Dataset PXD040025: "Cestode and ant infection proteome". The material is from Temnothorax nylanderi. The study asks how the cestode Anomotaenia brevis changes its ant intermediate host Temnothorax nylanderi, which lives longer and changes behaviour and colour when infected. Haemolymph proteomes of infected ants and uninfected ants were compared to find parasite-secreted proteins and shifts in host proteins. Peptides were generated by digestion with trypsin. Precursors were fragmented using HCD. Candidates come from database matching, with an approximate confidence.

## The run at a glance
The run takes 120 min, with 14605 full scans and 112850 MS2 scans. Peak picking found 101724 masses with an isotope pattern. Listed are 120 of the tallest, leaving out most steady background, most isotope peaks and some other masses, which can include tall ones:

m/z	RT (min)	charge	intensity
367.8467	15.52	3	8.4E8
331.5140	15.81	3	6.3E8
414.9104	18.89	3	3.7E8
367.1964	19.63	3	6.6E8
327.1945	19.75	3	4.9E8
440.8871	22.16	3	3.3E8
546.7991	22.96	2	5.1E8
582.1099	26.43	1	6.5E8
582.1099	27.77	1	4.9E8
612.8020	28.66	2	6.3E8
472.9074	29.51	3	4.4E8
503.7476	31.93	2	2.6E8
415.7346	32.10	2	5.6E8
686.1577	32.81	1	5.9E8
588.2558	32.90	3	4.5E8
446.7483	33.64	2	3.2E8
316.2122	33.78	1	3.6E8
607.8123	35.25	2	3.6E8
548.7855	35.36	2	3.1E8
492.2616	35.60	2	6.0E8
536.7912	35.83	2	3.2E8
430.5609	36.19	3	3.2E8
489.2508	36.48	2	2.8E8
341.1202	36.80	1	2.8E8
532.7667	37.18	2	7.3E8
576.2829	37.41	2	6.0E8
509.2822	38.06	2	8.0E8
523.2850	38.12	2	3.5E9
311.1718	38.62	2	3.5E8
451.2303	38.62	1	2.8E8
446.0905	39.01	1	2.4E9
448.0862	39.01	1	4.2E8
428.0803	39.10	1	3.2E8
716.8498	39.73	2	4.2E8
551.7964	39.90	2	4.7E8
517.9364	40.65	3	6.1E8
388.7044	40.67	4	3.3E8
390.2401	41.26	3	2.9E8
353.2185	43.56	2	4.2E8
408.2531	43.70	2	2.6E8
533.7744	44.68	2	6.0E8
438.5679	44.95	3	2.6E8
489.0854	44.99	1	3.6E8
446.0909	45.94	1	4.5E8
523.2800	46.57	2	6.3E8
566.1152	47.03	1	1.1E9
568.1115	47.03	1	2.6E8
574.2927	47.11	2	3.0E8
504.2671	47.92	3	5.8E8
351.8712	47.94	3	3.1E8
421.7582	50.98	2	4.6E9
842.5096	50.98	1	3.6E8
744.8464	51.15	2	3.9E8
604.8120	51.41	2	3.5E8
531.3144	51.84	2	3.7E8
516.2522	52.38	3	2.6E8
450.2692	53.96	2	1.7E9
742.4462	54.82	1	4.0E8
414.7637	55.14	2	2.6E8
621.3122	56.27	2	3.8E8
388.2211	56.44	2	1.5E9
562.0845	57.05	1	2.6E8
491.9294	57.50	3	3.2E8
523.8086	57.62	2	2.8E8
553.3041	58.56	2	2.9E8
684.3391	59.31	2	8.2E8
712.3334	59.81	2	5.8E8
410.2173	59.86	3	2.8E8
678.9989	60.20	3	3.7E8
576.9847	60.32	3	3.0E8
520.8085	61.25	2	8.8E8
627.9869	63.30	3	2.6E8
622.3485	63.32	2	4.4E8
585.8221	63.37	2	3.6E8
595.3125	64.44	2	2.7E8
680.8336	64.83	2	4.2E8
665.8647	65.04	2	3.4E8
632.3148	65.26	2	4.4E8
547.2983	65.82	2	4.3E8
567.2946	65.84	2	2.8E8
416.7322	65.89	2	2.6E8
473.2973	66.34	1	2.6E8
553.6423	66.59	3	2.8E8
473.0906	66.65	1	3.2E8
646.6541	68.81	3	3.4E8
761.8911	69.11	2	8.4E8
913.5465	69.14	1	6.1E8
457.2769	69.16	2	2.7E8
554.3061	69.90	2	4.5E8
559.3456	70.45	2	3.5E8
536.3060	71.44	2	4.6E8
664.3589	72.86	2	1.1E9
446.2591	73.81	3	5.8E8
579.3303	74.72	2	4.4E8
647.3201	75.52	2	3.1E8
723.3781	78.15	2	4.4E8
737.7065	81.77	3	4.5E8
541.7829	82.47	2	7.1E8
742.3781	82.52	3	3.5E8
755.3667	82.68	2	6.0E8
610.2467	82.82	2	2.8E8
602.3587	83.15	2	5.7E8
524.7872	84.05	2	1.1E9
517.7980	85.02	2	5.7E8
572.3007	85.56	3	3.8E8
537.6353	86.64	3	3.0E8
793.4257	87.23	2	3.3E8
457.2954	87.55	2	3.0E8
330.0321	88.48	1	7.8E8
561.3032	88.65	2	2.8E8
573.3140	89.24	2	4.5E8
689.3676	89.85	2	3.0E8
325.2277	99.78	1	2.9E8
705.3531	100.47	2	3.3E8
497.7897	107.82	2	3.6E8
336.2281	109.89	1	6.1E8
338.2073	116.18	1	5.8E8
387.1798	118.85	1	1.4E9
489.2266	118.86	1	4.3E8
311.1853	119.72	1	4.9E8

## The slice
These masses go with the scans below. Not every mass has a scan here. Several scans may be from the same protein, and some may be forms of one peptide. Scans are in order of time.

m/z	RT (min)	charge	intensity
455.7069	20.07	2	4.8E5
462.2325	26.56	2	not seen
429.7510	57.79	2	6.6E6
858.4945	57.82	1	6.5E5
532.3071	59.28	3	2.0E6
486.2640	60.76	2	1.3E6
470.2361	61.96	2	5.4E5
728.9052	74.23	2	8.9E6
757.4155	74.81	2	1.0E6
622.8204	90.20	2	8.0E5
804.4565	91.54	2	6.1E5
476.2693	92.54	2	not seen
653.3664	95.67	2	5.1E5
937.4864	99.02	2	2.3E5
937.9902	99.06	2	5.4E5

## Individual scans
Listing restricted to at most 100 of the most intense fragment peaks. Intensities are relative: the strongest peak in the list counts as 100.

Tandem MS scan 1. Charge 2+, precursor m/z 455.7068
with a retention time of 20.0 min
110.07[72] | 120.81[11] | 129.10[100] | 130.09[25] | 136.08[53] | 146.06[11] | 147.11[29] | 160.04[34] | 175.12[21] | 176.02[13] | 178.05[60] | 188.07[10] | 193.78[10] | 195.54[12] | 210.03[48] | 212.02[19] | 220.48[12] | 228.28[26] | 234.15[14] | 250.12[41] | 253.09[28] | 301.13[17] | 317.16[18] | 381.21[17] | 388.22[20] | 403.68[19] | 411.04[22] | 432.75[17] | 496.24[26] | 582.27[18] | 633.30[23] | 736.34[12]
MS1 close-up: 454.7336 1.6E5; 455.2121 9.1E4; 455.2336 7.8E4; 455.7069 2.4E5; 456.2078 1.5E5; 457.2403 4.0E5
Likeliest peptide: NYHDFSK - 95%
Protein: Vanin-like protein 1 (LOC112463757, A0A6J1QU51, Temnothorax curvispinosus)
Ions assigned:
  147.11 y(1)
  234.15 y(2)
  381.21 y(3)
  496.24 y(4)
  633.30 y(5)
  317.16 y(5)(2+)
  129.10 y(1)-H2O
  130.09 y(1)-NH3
  250.12 a(2)
  110.07 imm H
  136.08 imm Y

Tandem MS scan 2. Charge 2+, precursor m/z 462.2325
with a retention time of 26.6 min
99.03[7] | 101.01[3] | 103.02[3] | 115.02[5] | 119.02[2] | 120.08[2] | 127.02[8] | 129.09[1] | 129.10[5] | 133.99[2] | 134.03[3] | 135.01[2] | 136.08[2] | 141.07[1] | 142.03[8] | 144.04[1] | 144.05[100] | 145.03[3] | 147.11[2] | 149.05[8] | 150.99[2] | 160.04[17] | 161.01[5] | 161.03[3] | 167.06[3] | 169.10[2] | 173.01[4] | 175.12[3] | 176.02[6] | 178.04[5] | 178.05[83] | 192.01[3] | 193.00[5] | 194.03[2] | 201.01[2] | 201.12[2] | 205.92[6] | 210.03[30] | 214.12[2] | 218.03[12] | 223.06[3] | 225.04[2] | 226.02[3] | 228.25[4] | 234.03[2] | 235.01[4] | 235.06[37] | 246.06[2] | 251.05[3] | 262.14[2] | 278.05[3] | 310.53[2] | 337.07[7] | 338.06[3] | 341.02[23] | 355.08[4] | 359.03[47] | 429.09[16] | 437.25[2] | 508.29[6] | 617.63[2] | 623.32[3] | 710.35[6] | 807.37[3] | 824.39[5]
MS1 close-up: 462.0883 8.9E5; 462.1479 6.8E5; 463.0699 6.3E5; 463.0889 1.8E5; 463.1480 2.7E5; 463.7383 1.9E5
Likeliest peptide: VNSDAYVR - 90%
Protein: Vanin-like protein 1 (LOC112463757, A0A6J1QU51, Temnothorax curvispinosus)
Ions assigned:
  175.12 y(1)
  437.25 y(3)
  508.29 y(4)
  623.32 y(5)
  710.35 y(6)
  824.39 y(7)
  214.12 b(2)
  807.37 y(7)-NH3
  136.08 imm Y

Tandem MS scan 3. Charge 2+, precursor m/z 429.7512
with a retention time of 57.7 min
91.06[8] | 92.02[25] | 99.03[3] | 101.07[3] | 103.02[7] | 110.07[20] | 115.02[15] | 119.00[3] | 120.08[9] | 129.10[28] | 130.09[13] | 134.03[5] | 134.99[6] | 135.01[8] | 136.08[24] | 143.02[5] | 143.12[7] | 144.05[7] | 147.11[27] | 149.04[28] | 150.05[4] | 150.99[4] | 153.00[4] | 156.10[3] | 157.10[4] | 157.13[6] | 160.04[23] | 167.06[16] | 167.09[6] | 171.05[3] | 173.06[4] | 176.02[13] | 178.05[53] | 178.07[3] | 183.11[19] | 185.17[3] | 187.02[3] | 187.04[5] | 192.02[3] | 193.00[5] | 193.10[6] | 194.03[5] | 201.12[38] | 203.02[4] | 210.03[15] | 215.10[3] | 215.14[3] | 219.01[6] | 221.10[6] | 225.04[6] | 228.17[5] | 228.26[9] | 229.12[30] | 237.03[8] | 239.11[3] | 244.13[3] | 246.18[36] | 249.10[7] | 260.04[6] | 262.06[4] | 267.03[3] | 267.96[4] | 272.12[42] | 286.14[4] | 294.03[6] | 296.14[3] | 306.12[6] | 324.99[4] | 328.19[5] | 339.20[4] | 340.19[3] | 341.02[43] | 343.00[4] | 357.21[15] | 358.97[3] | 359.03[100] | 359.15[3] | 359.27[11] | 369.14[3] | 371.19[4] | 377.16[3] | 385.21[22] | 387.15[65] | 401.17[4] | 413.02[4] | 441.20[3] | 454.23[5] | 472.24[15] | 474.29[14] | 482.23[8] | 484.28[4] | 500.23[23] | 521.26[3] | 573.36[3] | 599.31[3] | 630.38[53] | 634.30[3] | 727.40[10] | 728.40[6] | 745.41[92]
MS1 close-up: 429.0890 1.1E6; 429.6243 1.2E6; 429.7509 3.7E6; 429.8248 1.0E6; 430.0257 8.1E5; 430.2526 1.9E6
Likeliest peptide: IDGVDIVK - 98%
Protein: Uncharacterized protein LOC112466921 (LOC112466921, A0A6J1R7N3, Temnothorax curvispinosus)
Ions assigned:
  147.11 y(1)
  246.18 y(2)
  359.27 y(3)
  474.29 y(4)
  573.36 y(5)
  630.38 y(6)
  745.41 y(7)
  229.12 b(2)
  286.14 b(3)
  385.21 b(4)
  500.23 b(5)
  129.10 y(1)-H2O
  130.09 y(1)-NH3
  228.17 y(2)-H2O
  727.40 y(7)-H2O
  482.23 b(5)-H2O
  201.12 a(2)
  357.21 a(4)
  472.24 a(5)
  272.12 internal DGV
  328.19 internal VDI
  387.15 internal DGVD

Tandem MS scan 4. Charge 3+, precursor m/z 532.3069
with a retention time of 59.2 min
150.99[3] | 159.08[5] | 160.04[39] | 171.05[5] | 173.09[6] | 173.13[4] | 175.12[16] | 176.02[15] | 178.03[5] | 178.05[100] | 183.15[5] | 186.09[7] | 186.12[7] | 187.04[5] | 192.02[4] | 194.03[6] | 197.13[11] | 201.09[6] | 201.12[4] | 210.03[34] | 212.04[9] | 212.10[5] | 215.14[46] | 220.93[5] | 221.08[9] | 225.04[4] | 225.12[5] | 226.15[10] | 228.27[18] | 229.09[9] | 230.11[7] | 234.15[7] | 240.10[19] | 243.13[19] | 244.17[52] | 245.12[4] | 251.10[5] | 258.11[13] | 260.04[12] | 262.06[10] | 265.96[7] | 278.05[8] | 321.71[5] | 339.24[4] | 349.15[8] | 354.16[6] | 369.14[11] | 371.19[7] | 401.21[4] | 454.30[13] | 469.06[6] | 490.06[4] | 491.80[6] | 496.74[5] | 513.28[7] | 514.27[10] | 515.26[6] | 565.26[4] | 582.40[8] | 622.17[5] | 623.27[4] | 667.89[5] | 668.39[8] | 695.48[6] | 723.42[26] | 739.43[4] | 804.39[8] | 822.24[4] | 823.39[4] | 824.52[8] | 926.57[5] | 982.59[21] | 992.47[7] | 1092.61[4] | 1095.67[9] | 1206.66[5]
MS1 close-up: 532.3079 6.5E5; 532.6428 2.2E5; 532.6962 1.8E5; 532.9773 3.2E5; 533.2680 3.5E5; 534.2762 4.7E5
Likeliest peptide: IEQELGTEIKPIPK - 99%
Protein: RNA helicase (LOC112457374, A0A6J1Q1V9, Temnothorax curvispinosus)
Ions assigned:
  244.17 y(2)
  454.30 y(4)
  582.40 y(5)
  695.48 y(6)
  824.52 y(7)
  982.59 y(9)
  491.80 y(9)(2+)
  1095.67 y(10)
  243.13 b(2)
  371.19 b(3)
  226.15 y(2)-H2O
  339.24 y(3)-H2O
  667.89 y(12)-H2O(2+)
  668.39 y(12)-NH3(2+)
  225.12 b(2)-H2O
  354.16 b(3)-NH3
  215.14 a(2)
  401.21 internal ELGT

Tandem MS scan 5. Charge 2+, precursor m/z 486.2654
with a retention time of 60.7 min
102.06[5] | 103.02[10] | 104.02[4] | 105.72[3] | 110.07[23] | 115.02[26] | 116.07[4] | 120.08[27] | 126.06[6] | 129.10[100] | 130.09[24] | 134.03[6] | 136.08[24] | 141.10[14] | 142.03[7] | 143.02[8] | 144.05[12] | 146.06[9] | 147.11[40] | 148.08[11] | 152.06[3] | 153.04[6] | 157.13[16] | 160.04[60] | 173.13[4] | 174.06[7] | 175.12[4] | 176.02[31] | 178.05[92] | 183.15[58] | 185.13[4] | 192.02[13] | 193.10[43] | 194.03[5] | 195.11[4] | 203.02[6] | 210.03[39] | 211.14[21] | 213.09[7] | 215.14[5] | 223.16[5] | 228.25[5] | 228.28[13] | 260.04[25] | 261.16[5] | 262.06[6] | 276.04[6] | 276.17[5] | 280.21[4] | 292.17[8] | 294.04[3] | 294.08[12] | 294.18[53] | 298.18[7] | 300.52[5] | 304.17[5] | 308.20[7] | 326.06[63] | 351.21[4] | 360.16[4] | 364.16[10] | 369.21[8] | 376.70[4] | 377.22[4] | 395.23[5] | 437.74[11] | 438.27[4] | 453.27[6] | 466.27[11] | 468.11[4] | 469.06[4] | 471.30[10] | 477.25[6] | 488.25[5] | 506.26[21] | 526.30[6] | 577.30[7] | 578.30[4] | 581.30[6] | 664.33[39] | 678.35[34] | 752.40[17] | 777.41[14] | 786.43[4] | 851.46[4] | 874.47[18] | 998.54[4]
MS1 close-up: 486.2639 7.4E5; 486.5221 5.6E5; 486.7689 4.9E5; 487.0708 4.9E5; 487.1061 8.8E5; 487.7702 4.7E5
Likeliest peptide: PPISAPDFK - 99%
Protein: Uncharacterized protein LOC112466921 (LOC112466921, A0A6J1R7N3, Temnothorax curvispinosus)
Ions assigned:
  147.11 y(1)
  294.18 y(2)
  506.26 y(4)
  577.30 y(5)
  664.33 y(6)
  777.41 y(7)
  874.47 y(8)
  437.74 y(8)(2+)
  195.11 b(2)
  308.20 b(3)
  395.23 b(4)
  466.27 b(5)
  678.35 b(7)
  129.10 y(1)-H2O
  130.09 y(1)-NH3
  276.17 y(2)-H2O
  488.25 y(4)-H2O
  377.22 b(4)-H2O
  438.27 a(5)
  298.18 internal PIS
  360.16 internal PDF
  369.21 internal PISA
  581.30 internal PISAPD
  120.08 imm F

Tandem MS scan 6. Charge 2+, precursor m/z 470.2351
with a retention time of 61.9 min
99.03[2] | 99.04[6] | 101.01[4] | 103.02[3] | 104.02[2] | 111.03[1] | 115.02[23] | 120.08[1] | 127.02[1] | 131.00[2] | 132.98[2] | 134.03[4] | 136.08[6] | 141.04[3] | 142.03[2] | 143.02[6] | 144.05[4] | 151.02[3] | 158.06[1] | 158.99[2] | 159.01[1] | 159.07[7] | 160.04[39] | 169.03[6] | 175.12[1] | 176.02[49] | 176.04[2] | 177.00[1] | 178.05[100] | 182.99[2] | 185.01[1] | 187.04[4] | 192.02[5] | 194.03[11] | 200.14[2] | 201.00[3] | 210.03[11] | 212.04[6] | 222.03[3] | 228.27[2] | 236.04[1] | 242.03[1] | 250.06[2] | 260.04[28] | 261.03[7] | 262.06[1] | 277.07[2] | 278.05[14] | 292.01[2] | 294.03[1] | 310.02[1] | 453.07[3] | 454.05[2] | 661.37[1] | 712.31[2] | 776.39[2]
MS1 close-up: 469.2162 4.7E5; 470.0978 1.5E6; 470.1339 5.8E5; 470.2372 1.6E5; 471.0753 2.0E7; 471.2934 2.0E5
Likeliest peptide: YDEMLLR - 45% / another sequence or form - 55%
Protein: Uncharacterized protein LOC112466921 (LOC112466921, A0A6J1R7N3, Temnothorax curvispinosus), if the peptide is right
Ions assigned:
  175.12 y(1)
  661.37 y(5)
  776.39 y(6)
  136.08 imm Y

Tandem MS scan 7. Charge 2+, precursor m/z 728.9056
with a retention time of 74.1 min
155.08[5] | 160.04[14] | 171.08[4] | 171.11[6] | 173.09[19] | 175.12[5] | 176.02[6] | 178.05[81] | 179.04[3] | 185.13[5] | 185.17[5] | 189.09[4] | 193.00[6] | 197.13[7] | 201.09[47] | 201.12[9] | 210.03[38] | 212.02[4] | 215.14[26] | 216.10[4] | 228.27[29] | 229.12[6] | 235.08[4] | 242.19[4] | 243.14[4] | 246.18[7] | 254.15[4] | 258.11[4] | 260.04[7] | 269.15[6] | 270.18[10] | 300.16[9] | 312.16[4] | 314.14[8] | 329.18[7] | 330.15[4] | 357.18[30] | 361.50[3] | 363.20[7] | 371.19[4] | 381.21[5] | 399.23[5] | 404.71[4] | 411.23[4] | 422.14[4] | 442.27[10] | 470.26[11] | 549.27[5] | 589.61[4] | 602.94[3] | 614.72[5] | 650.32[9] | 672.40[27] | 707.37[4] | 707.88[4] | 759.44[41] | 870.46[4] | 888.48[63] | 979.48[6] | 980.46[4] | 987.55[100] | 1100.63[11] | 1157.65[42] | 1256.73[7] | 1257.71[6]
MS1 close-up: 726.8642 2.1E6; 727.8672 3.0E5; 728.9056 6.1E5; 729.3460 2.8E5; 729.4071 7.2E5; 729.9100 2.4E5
Likeliest peptide: AEVGIVESPVITSR - 99%
Protein: Uncharacterized protein LOC112466921 (LOC112466921, A0A6J1R7N3, Temnothorax curvispinosus)
Ions assigned:
  175.12 y(1)
  363.20 y(3)
  672.40 y(6)
  759.44 y(7)
  888.48 y(8)
  987.55 y(9)
  1100.63 y(10)
  1157.65 y(11)
  1256.73 y(12)
  201.09 b(2)
  300.16 b(3)
  357.18 b(4)
  470.26 b(5)
  870.46 y(8)-H2O
  173.09 a(2)
  329.18 a(4)
  442.27 a(5)
  171.08 internal TS-H2O
  171.11 internal GI
  189.09 internal TS
  197.13 internal PV
  201.12 internal EV-CO
  215.14 internal IT
  229.12 internal EV
  270.18 internal VGI
  314.14 internal ESP
  399.23 internal EVGI

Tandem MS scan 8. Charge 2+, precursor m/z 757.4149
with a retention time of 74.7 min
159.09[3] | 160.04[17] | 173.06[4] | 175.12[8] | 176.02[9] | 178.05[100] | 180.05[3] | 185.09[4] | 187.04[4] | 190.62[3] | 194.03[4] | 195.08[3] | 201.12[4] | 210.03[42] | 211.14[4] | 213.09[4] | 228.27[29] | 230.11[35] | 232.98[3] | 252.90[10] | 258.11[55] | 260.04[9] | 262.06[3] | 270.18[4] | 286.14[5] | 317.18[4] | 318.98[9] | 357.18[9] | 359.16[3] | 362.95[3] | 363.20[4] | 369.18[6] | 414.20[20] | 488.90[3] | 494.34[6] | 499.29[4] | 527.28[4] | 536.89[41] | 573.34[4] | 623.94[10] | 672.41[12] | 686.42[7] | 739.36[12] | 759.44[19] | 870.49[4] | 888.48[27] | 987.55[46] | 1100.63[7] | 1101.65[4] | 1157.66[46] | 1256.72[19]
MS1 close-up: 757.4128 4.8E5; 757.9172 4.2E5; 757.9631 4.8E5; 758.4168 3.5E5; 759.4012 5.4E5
Compared with scan 7, the neutral mass is about 57.02 Da heavier. Recurring here: scan 7's y(3), y(6), y(7), y(8), y(9), y(10), y(11) and y(12). Moved by the same mass: scan 7's b(2) to 258.11, b(3) to 357.18, b(4) to 414.20, b(5) to 527.28.
Likeliest peptide: (+57.02)-AEVGIVESPVITSR - 55% / AE(+57.02)VGIVESPVITSR - 15% / another sequence or form - 30%
Protein: Uncharacterized protein LOC112466921 (LOC112466921, A0A6J1R7N3, Temnothorax curvispinosus), if the peptide is right
Ions assigned (top candidate):
  175.12 y(1)
  363.20 y(3)
  672.41 y(6)
  759.44 y(7)
  888.48 y(8)
  987.55 y(9)
  1100.63 y(10)
  1157.66 y(11)
  1256.72 y(12)
  258.11 b(2)
  357.18 b(3)
  414.20 b(4)
  527.28 b(5)
  230.11 a(2)
  185.09 internal SP
  270.18 internal VGI
  286.14 internal EVG

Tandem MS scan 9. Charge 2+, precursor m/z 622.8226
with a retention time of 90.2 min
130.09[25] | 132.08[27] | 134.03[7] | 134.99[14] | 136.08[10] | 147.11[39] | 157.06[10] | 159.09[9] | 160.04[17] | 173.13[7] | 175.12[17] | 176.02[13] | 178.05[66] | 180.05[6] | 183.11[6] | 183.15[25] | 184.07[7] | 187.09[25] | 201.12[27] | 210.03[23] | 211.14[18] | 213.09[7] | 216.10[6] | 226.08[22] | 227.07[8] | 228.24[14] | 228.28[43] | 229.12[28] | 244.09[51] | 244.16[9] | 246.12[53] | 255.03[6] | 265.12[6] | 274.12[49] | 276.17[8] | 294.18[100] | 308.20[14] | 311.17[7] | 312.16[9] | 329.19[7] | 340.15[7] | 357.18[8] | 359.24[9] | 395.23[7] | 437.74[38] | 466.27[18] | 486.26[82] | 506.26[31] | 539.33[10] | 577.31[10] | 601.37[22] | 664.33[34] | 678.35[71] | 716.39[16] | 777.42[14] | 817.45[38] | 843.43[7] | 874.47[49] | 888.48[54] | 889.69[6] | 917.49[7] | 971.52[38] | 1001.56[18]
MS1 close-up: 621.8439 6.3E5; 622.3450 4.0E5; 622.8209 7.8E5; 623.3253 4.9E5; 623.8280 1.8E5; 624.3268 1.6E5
Against scan 5, this peptide measures about 273.11 Da heavier. Shared peaks include that scan's y(1), y(2), y(4), y(6), y(7), y(8) and y(8)(2+).
Likeliest peptide: SWPPISAPDFK - 99%
Protein: Uncharacterized protein LOC112466921 (LOC112466921, A0A6J1R7N3, Temnothorax curvispinosus)
Ions assigned:
  147.11 y(1)
  294.18 y(2)
  506.26 y(4)
  664.33 y(6)
  777.42 y(7)
  874.47 y(8)
  437.74 y(8)(2+)
  971.52 y(9)
  486.26 y(9)(2+)
  274.12 b(2)
  130.09 y(1)-NH3
  276.17 y(2)-H2O
  246.12 a(2)
  308.20 internal PPI
  395.23 internal PPIS
  466.27 internal PPISA
  159.09 imm W

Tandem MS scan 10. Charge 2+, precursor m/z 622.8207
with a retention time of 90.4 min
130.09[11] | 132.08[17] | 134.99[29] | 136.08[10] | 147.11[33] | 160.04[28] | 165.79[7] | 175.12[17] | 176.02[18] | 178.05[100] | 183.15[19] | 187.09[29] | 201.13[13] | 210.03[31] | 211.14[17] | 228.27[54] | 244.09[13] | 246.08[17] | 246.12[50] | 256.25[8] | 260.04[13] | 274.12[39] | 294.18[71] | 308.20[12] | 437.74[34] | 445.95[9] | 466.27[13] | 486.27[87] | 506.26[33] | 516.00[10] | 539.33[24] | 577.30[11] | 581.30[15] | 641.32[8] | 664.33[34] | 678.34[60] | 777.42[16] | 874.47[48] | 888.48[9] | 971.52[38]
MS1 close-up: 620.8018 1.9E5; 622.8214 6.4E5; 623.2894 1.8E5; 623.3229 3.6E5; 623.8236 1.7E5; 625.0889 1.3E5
The same precursor as scan 9 and at about the same time. The peaks in common include that scan's y(2), y(4), y(6), y(7), y(8), y(8)(2+), y(9) and y(9)(2+).
Likeliest peptide: SWPPISAPDFK - 99%
Protein: Uncharacterized protein LOC112466921 (LOC112466921, A0A6J1R7N3, Temnothorax curvispinosus)
Ions assigned:
  147.11 y(1)
  294.18 y(2)
  506.26 y(4)
  577.30 y(5)
  664.33 y(6)
  777.42 y(7)
  874.47 y(8)
  437.74 y(8)(2+)
  971.52 y(9)
  486.27 y(9)(2+)
  274.12 b(2)
  581.30 b(5)
  130.09 y(1)-NH3
  246.12 a(2)
  183.15 internal PI-CO
  201.13 internal IS
  211.14 internal PI
  308.20 internal PPI
  466.27 internal PPISA

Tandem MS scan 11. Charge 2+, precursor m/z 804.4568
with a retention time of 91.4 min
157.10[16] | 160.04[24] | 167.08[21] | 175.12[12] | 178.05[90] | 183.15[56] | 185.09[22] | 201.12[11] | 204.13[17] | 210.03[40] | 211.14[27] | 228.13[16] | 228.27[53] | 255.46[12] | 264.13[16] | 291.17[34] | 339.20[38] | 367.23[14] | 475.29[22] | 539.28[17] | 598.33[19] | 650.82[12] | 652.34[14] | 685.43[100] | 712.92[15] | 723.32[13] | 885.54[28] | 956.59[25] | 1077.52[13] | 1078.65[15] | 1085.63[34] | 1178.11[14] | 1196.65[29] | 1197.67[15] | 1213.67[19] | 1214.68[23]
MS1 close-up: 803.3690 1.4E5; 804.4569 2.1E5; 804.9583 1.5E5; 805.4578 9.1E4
Likeliest peptide: PSPIQEASIPIALSGK - 99%
Protein: RNA helicase (LOC112457374, A0A6J1Q1V9, Temnothorax curvispinosus)
Ions assigned:
  204.13 y(2)
  291.17 y(3)
  475.29 y(5)
  685.43 y(7)
  885.54 y(9)
  956.59 y(10)
  1085.63 y(11)
  1213.67 y(12)
  185.09 b(2)
  652.34 b(6)
  1196.65 y(12)-NH3
  598.33 y(12)-H2O(2+)
  167.08 b(2)-H2O
  264.13 b(3)-H2O
  157.10 a(2)
  183.15 internal PI-CO
  201.12 internal SI
  211.14 internal PI
  339.20 internal PIQ
  539.28 internal PIQEA
  1214.68 y(12) M+1

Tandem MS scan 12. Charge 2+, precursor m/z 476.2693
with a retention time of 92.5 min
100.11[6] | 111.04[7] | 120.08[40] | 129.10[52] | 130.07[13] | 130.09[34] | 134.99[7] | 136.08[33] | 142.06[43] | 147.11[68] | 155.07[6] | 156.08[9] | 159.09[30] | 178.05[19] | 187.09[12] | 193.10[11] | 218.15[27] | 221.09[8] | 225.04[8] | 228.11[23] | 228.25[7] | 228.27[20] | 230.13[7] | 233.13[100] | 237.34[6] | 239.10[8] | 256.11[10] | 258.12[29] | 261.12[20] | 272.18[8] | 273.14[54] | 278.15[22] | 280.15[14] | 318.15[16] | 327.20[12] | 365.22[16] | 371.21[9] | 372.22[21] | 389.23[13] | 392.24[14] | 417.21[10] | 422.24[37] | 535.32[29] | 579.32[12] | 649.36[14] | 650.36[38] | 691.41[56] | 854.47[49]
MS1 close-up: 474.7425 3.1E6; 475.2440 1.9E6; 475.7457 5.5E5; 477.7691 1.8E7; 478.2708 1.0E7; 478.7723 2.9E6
Likeliest peptide: PYGVIGFAK - 99%
Protein: Uncharacterized protein LOC112466921 (LOC112466921, A0A6J1R7N3, Temnothorax curvispinosus)
Ions assigned:
  147.11 y(1)
  218.15 y(2)
  365.22 y(3)
  422.24 y(4)
  535.32 y(5)
  691.41 y(7)
  854.47 y(8)
  261.12 b(2)
  318.15 b(3)
  417.21 b(4)
  129.10 y(1)-H2O
  130.09 y(1)-NH3
  233.13 a(2)
  327.20 internal GVIG
  120.08 imm F
  136.08 imm Y

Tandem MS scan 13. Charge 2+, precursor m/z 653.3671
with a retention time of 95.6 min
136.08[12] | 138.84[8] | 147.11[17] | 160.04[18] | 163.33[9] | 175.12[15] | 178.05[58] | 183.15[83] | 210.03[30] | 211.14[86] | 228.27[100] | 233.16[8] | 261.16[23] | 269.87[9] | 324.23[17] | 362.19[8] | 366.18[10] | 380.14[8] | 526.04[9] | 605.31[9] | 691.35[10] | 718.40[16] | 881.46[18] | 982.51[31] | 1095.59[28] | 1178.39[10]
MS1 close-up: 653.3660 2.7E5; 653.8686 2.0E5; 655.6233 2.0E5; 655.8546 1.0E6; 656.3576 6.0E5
Likeliest peptide: PLITYLMNVNK - 99%
Protein: Uncharacterized protein LOC112466921 (LOC112466921, A0A6J1R7N3, Temnothorax curvispinosus)
Ions assigned:
  147.11 y(1)
  261.16 y(2)
  605.31 y(5)
  881.46 y(7)
  982.51 y(8)
  1095.59 y(9)
  211.14 b(2)
  324.23 b(3)
  183.15 a(2)
  136.08 imm Y

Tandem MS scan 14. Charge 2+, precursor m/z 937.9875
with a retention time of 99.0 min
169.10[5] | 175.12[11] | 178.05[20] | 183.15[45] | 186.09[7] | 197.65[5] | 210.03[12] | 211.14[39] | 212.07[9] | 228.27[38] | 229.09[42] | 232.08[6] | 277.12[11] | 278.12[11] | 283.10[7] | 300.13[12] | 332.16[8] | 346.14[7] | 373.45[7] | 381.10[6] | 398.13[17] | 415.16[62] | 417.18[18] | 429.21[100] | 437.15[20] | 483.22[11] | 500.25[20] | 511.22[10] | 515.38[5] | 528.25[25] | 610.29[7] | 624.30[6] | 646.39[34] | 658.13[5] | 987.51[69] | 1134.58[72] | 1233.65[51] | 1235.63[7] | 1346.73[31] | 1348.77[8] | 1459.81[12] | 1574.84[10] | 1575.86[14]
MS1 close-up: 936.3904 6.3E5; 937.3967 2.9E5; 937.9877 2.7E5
Likeliest peptide: NNADIIVFPEDGLTTVR via the M+1 peak - 99%
Protein: Vanin-like protein 1 (LOC112463757, A0A6J1QU51, Temnothorax curvispinosus)
Ions assigned:
  175.12 y(1)
  646.39 y(6)
  987.51 y(9)
  1134.58 y(10)
  1233.65 y(11)
  1346.73 y(12)
  1459.81 y(13)
  1574.84 y(14)
  229.09 b(2)
  300.13 b(3)
  415.16 b(4)
  528.25 b(5)
  212.07 b(2)-NH3
  283.10 b(3)-NH3
  398.13 b(4)-NH3
  511.22 b(5)-NH3
  624.30 b(6)-NH3
  500.25 a(5)
  186.09 internal NA
  1575.86 y(14) M+1

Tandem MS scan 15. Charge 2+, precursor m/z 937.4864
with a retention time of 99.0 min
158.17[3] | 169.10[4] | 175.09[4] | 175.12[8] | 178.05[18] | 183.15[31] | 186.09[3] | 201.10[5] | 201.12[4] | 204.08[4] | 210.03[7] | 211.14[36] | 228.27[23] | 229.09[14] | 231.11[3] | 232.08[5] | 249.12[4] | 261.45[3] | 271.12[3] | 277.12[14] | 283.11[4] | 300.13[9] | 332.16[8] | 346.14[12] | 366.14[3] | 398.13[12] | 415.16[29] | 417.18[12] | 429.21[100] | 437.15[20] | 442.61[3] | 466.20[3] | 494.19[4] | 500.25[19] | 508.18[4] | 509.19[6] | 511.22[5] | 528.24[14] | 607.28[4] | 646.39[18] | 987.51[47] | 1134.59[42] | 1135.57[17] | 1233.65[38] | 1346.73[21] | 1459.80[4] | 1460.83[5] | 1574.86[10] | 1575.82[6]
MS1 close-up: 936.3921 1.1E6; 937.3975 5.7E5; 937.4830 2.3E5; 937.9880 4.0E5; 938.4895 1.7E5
Likeliest peptide: NNADIIVFPEDGLTTVR - 99%
Protein: Vanin-like protein 1 (LOC112463757, A0A6J1QU51, Temnothorax curvispinosus)
Ions assigned:
  175.12 y(1)
  646.39 y(6)
  987.51 y(9)
  1134.59 y(10)
  1233.65 y(11)
  1346.73 y(12)
  1574.86 y(14)
  229.09 b(2)
  300.13 b(3)
  415.16 b(4)
  528.24 b(5)
  283.11 b(3)-NH3
  398.13 b(4)-NH3
  511.22 b(5)-NH3
  201.10 a(2)
  500.25 a(5)
  186.09 internal NA
  201.12 internal TV

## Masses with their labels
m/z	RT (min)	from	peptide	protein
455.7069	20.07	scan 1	NYHDFSK	Vanin-like protein 1 (A0A6J1QU51)
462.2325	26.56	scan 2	VNSDAYVR	Vanin-like protein 1 (A0A6J1QU51)
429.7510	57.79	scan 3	IDGVDIVK	Uncharacterized protein LOC112466921 (A0A6J1R7N3)
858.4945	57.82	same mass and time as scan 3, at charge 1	IDGVDIVK	Uncharacterized protein LOC112466921 (A0A6J1R7N3)
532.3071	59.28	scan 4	IEQELGTEIKPIPK	RNA helicase (A0A6J1Q1V9)
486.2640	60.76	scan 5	PPISAPDFK	Uncharacterized protein LOC112466921 (A0A6J1R7N3)
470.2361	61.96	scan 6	YDEMLLR (only a guess)	Uncharacterized protein LOC112466921 (A0A6J1R7N3), if the peptide is right
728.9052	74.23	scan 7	AEVGIVESPVITSR	Uncharacterized protein LOC112466921 (A0A6J1R7N3)
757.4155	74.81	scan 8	(+57.02)-AEVGIVESPVITSR (uncertain)	Uncharacterized protein LOC112466921 (A0A6J1R7N3), if the peptide is right
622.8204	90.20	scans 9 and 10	SWPPISAPDFK	Uncharacterized protein LOC112466921 (A0A6J1R7N3)
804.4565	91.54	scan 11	PSPIQEASIPIALSGK	RNA helicase (A0A6J1Q1V9)
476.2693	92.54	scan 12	PYGVIGFAK	Uncharacterized protein LOC112466921 (A0A6J1R7N3)
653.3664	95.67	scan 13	PLITYLMNVNK	Uncharacterized protein LOC112466921 (A0A6J1R7N3)
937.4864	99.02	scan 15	NNADIIVFPEDGLTTVR	Vanin-like protein 1 (A0A6J1QU51)
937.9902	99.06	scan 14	NNADIIVFPEDGLTTVR via the M+1 peak	Vanin-like protein 1 (A0A6J1QU51)

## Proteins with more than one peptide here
- Scans 1, 2, 14 and 15: 3 peptides of Vanin-like protein 1 (LOC112463757, A0A6J1QU51, Temnothorax curvispinosus). These scans cover residues 50-57, 65-81 and 310-316 of its 530 residues.
- Scans 3, 5, 7, 9, 10, 12 and 13: 6 peptides of Uncharacterized protein LOC112466921 (LOC112466921, A0A6J1R7N3, Temnothorax curvispinosus). These scans cover residues 220-227, 251-261, 424-437, 474-484 and 494-502 of its 522 residues. Scans 6 and 8 may belong here too.
- Scans 4 and 11: 2 peptides of RNA helicase (LOC112457374, A0A6J1Q1V9, Temnothorax curvispinosus). These scans cover residues 78-93 and 407-420 of its 444 residues.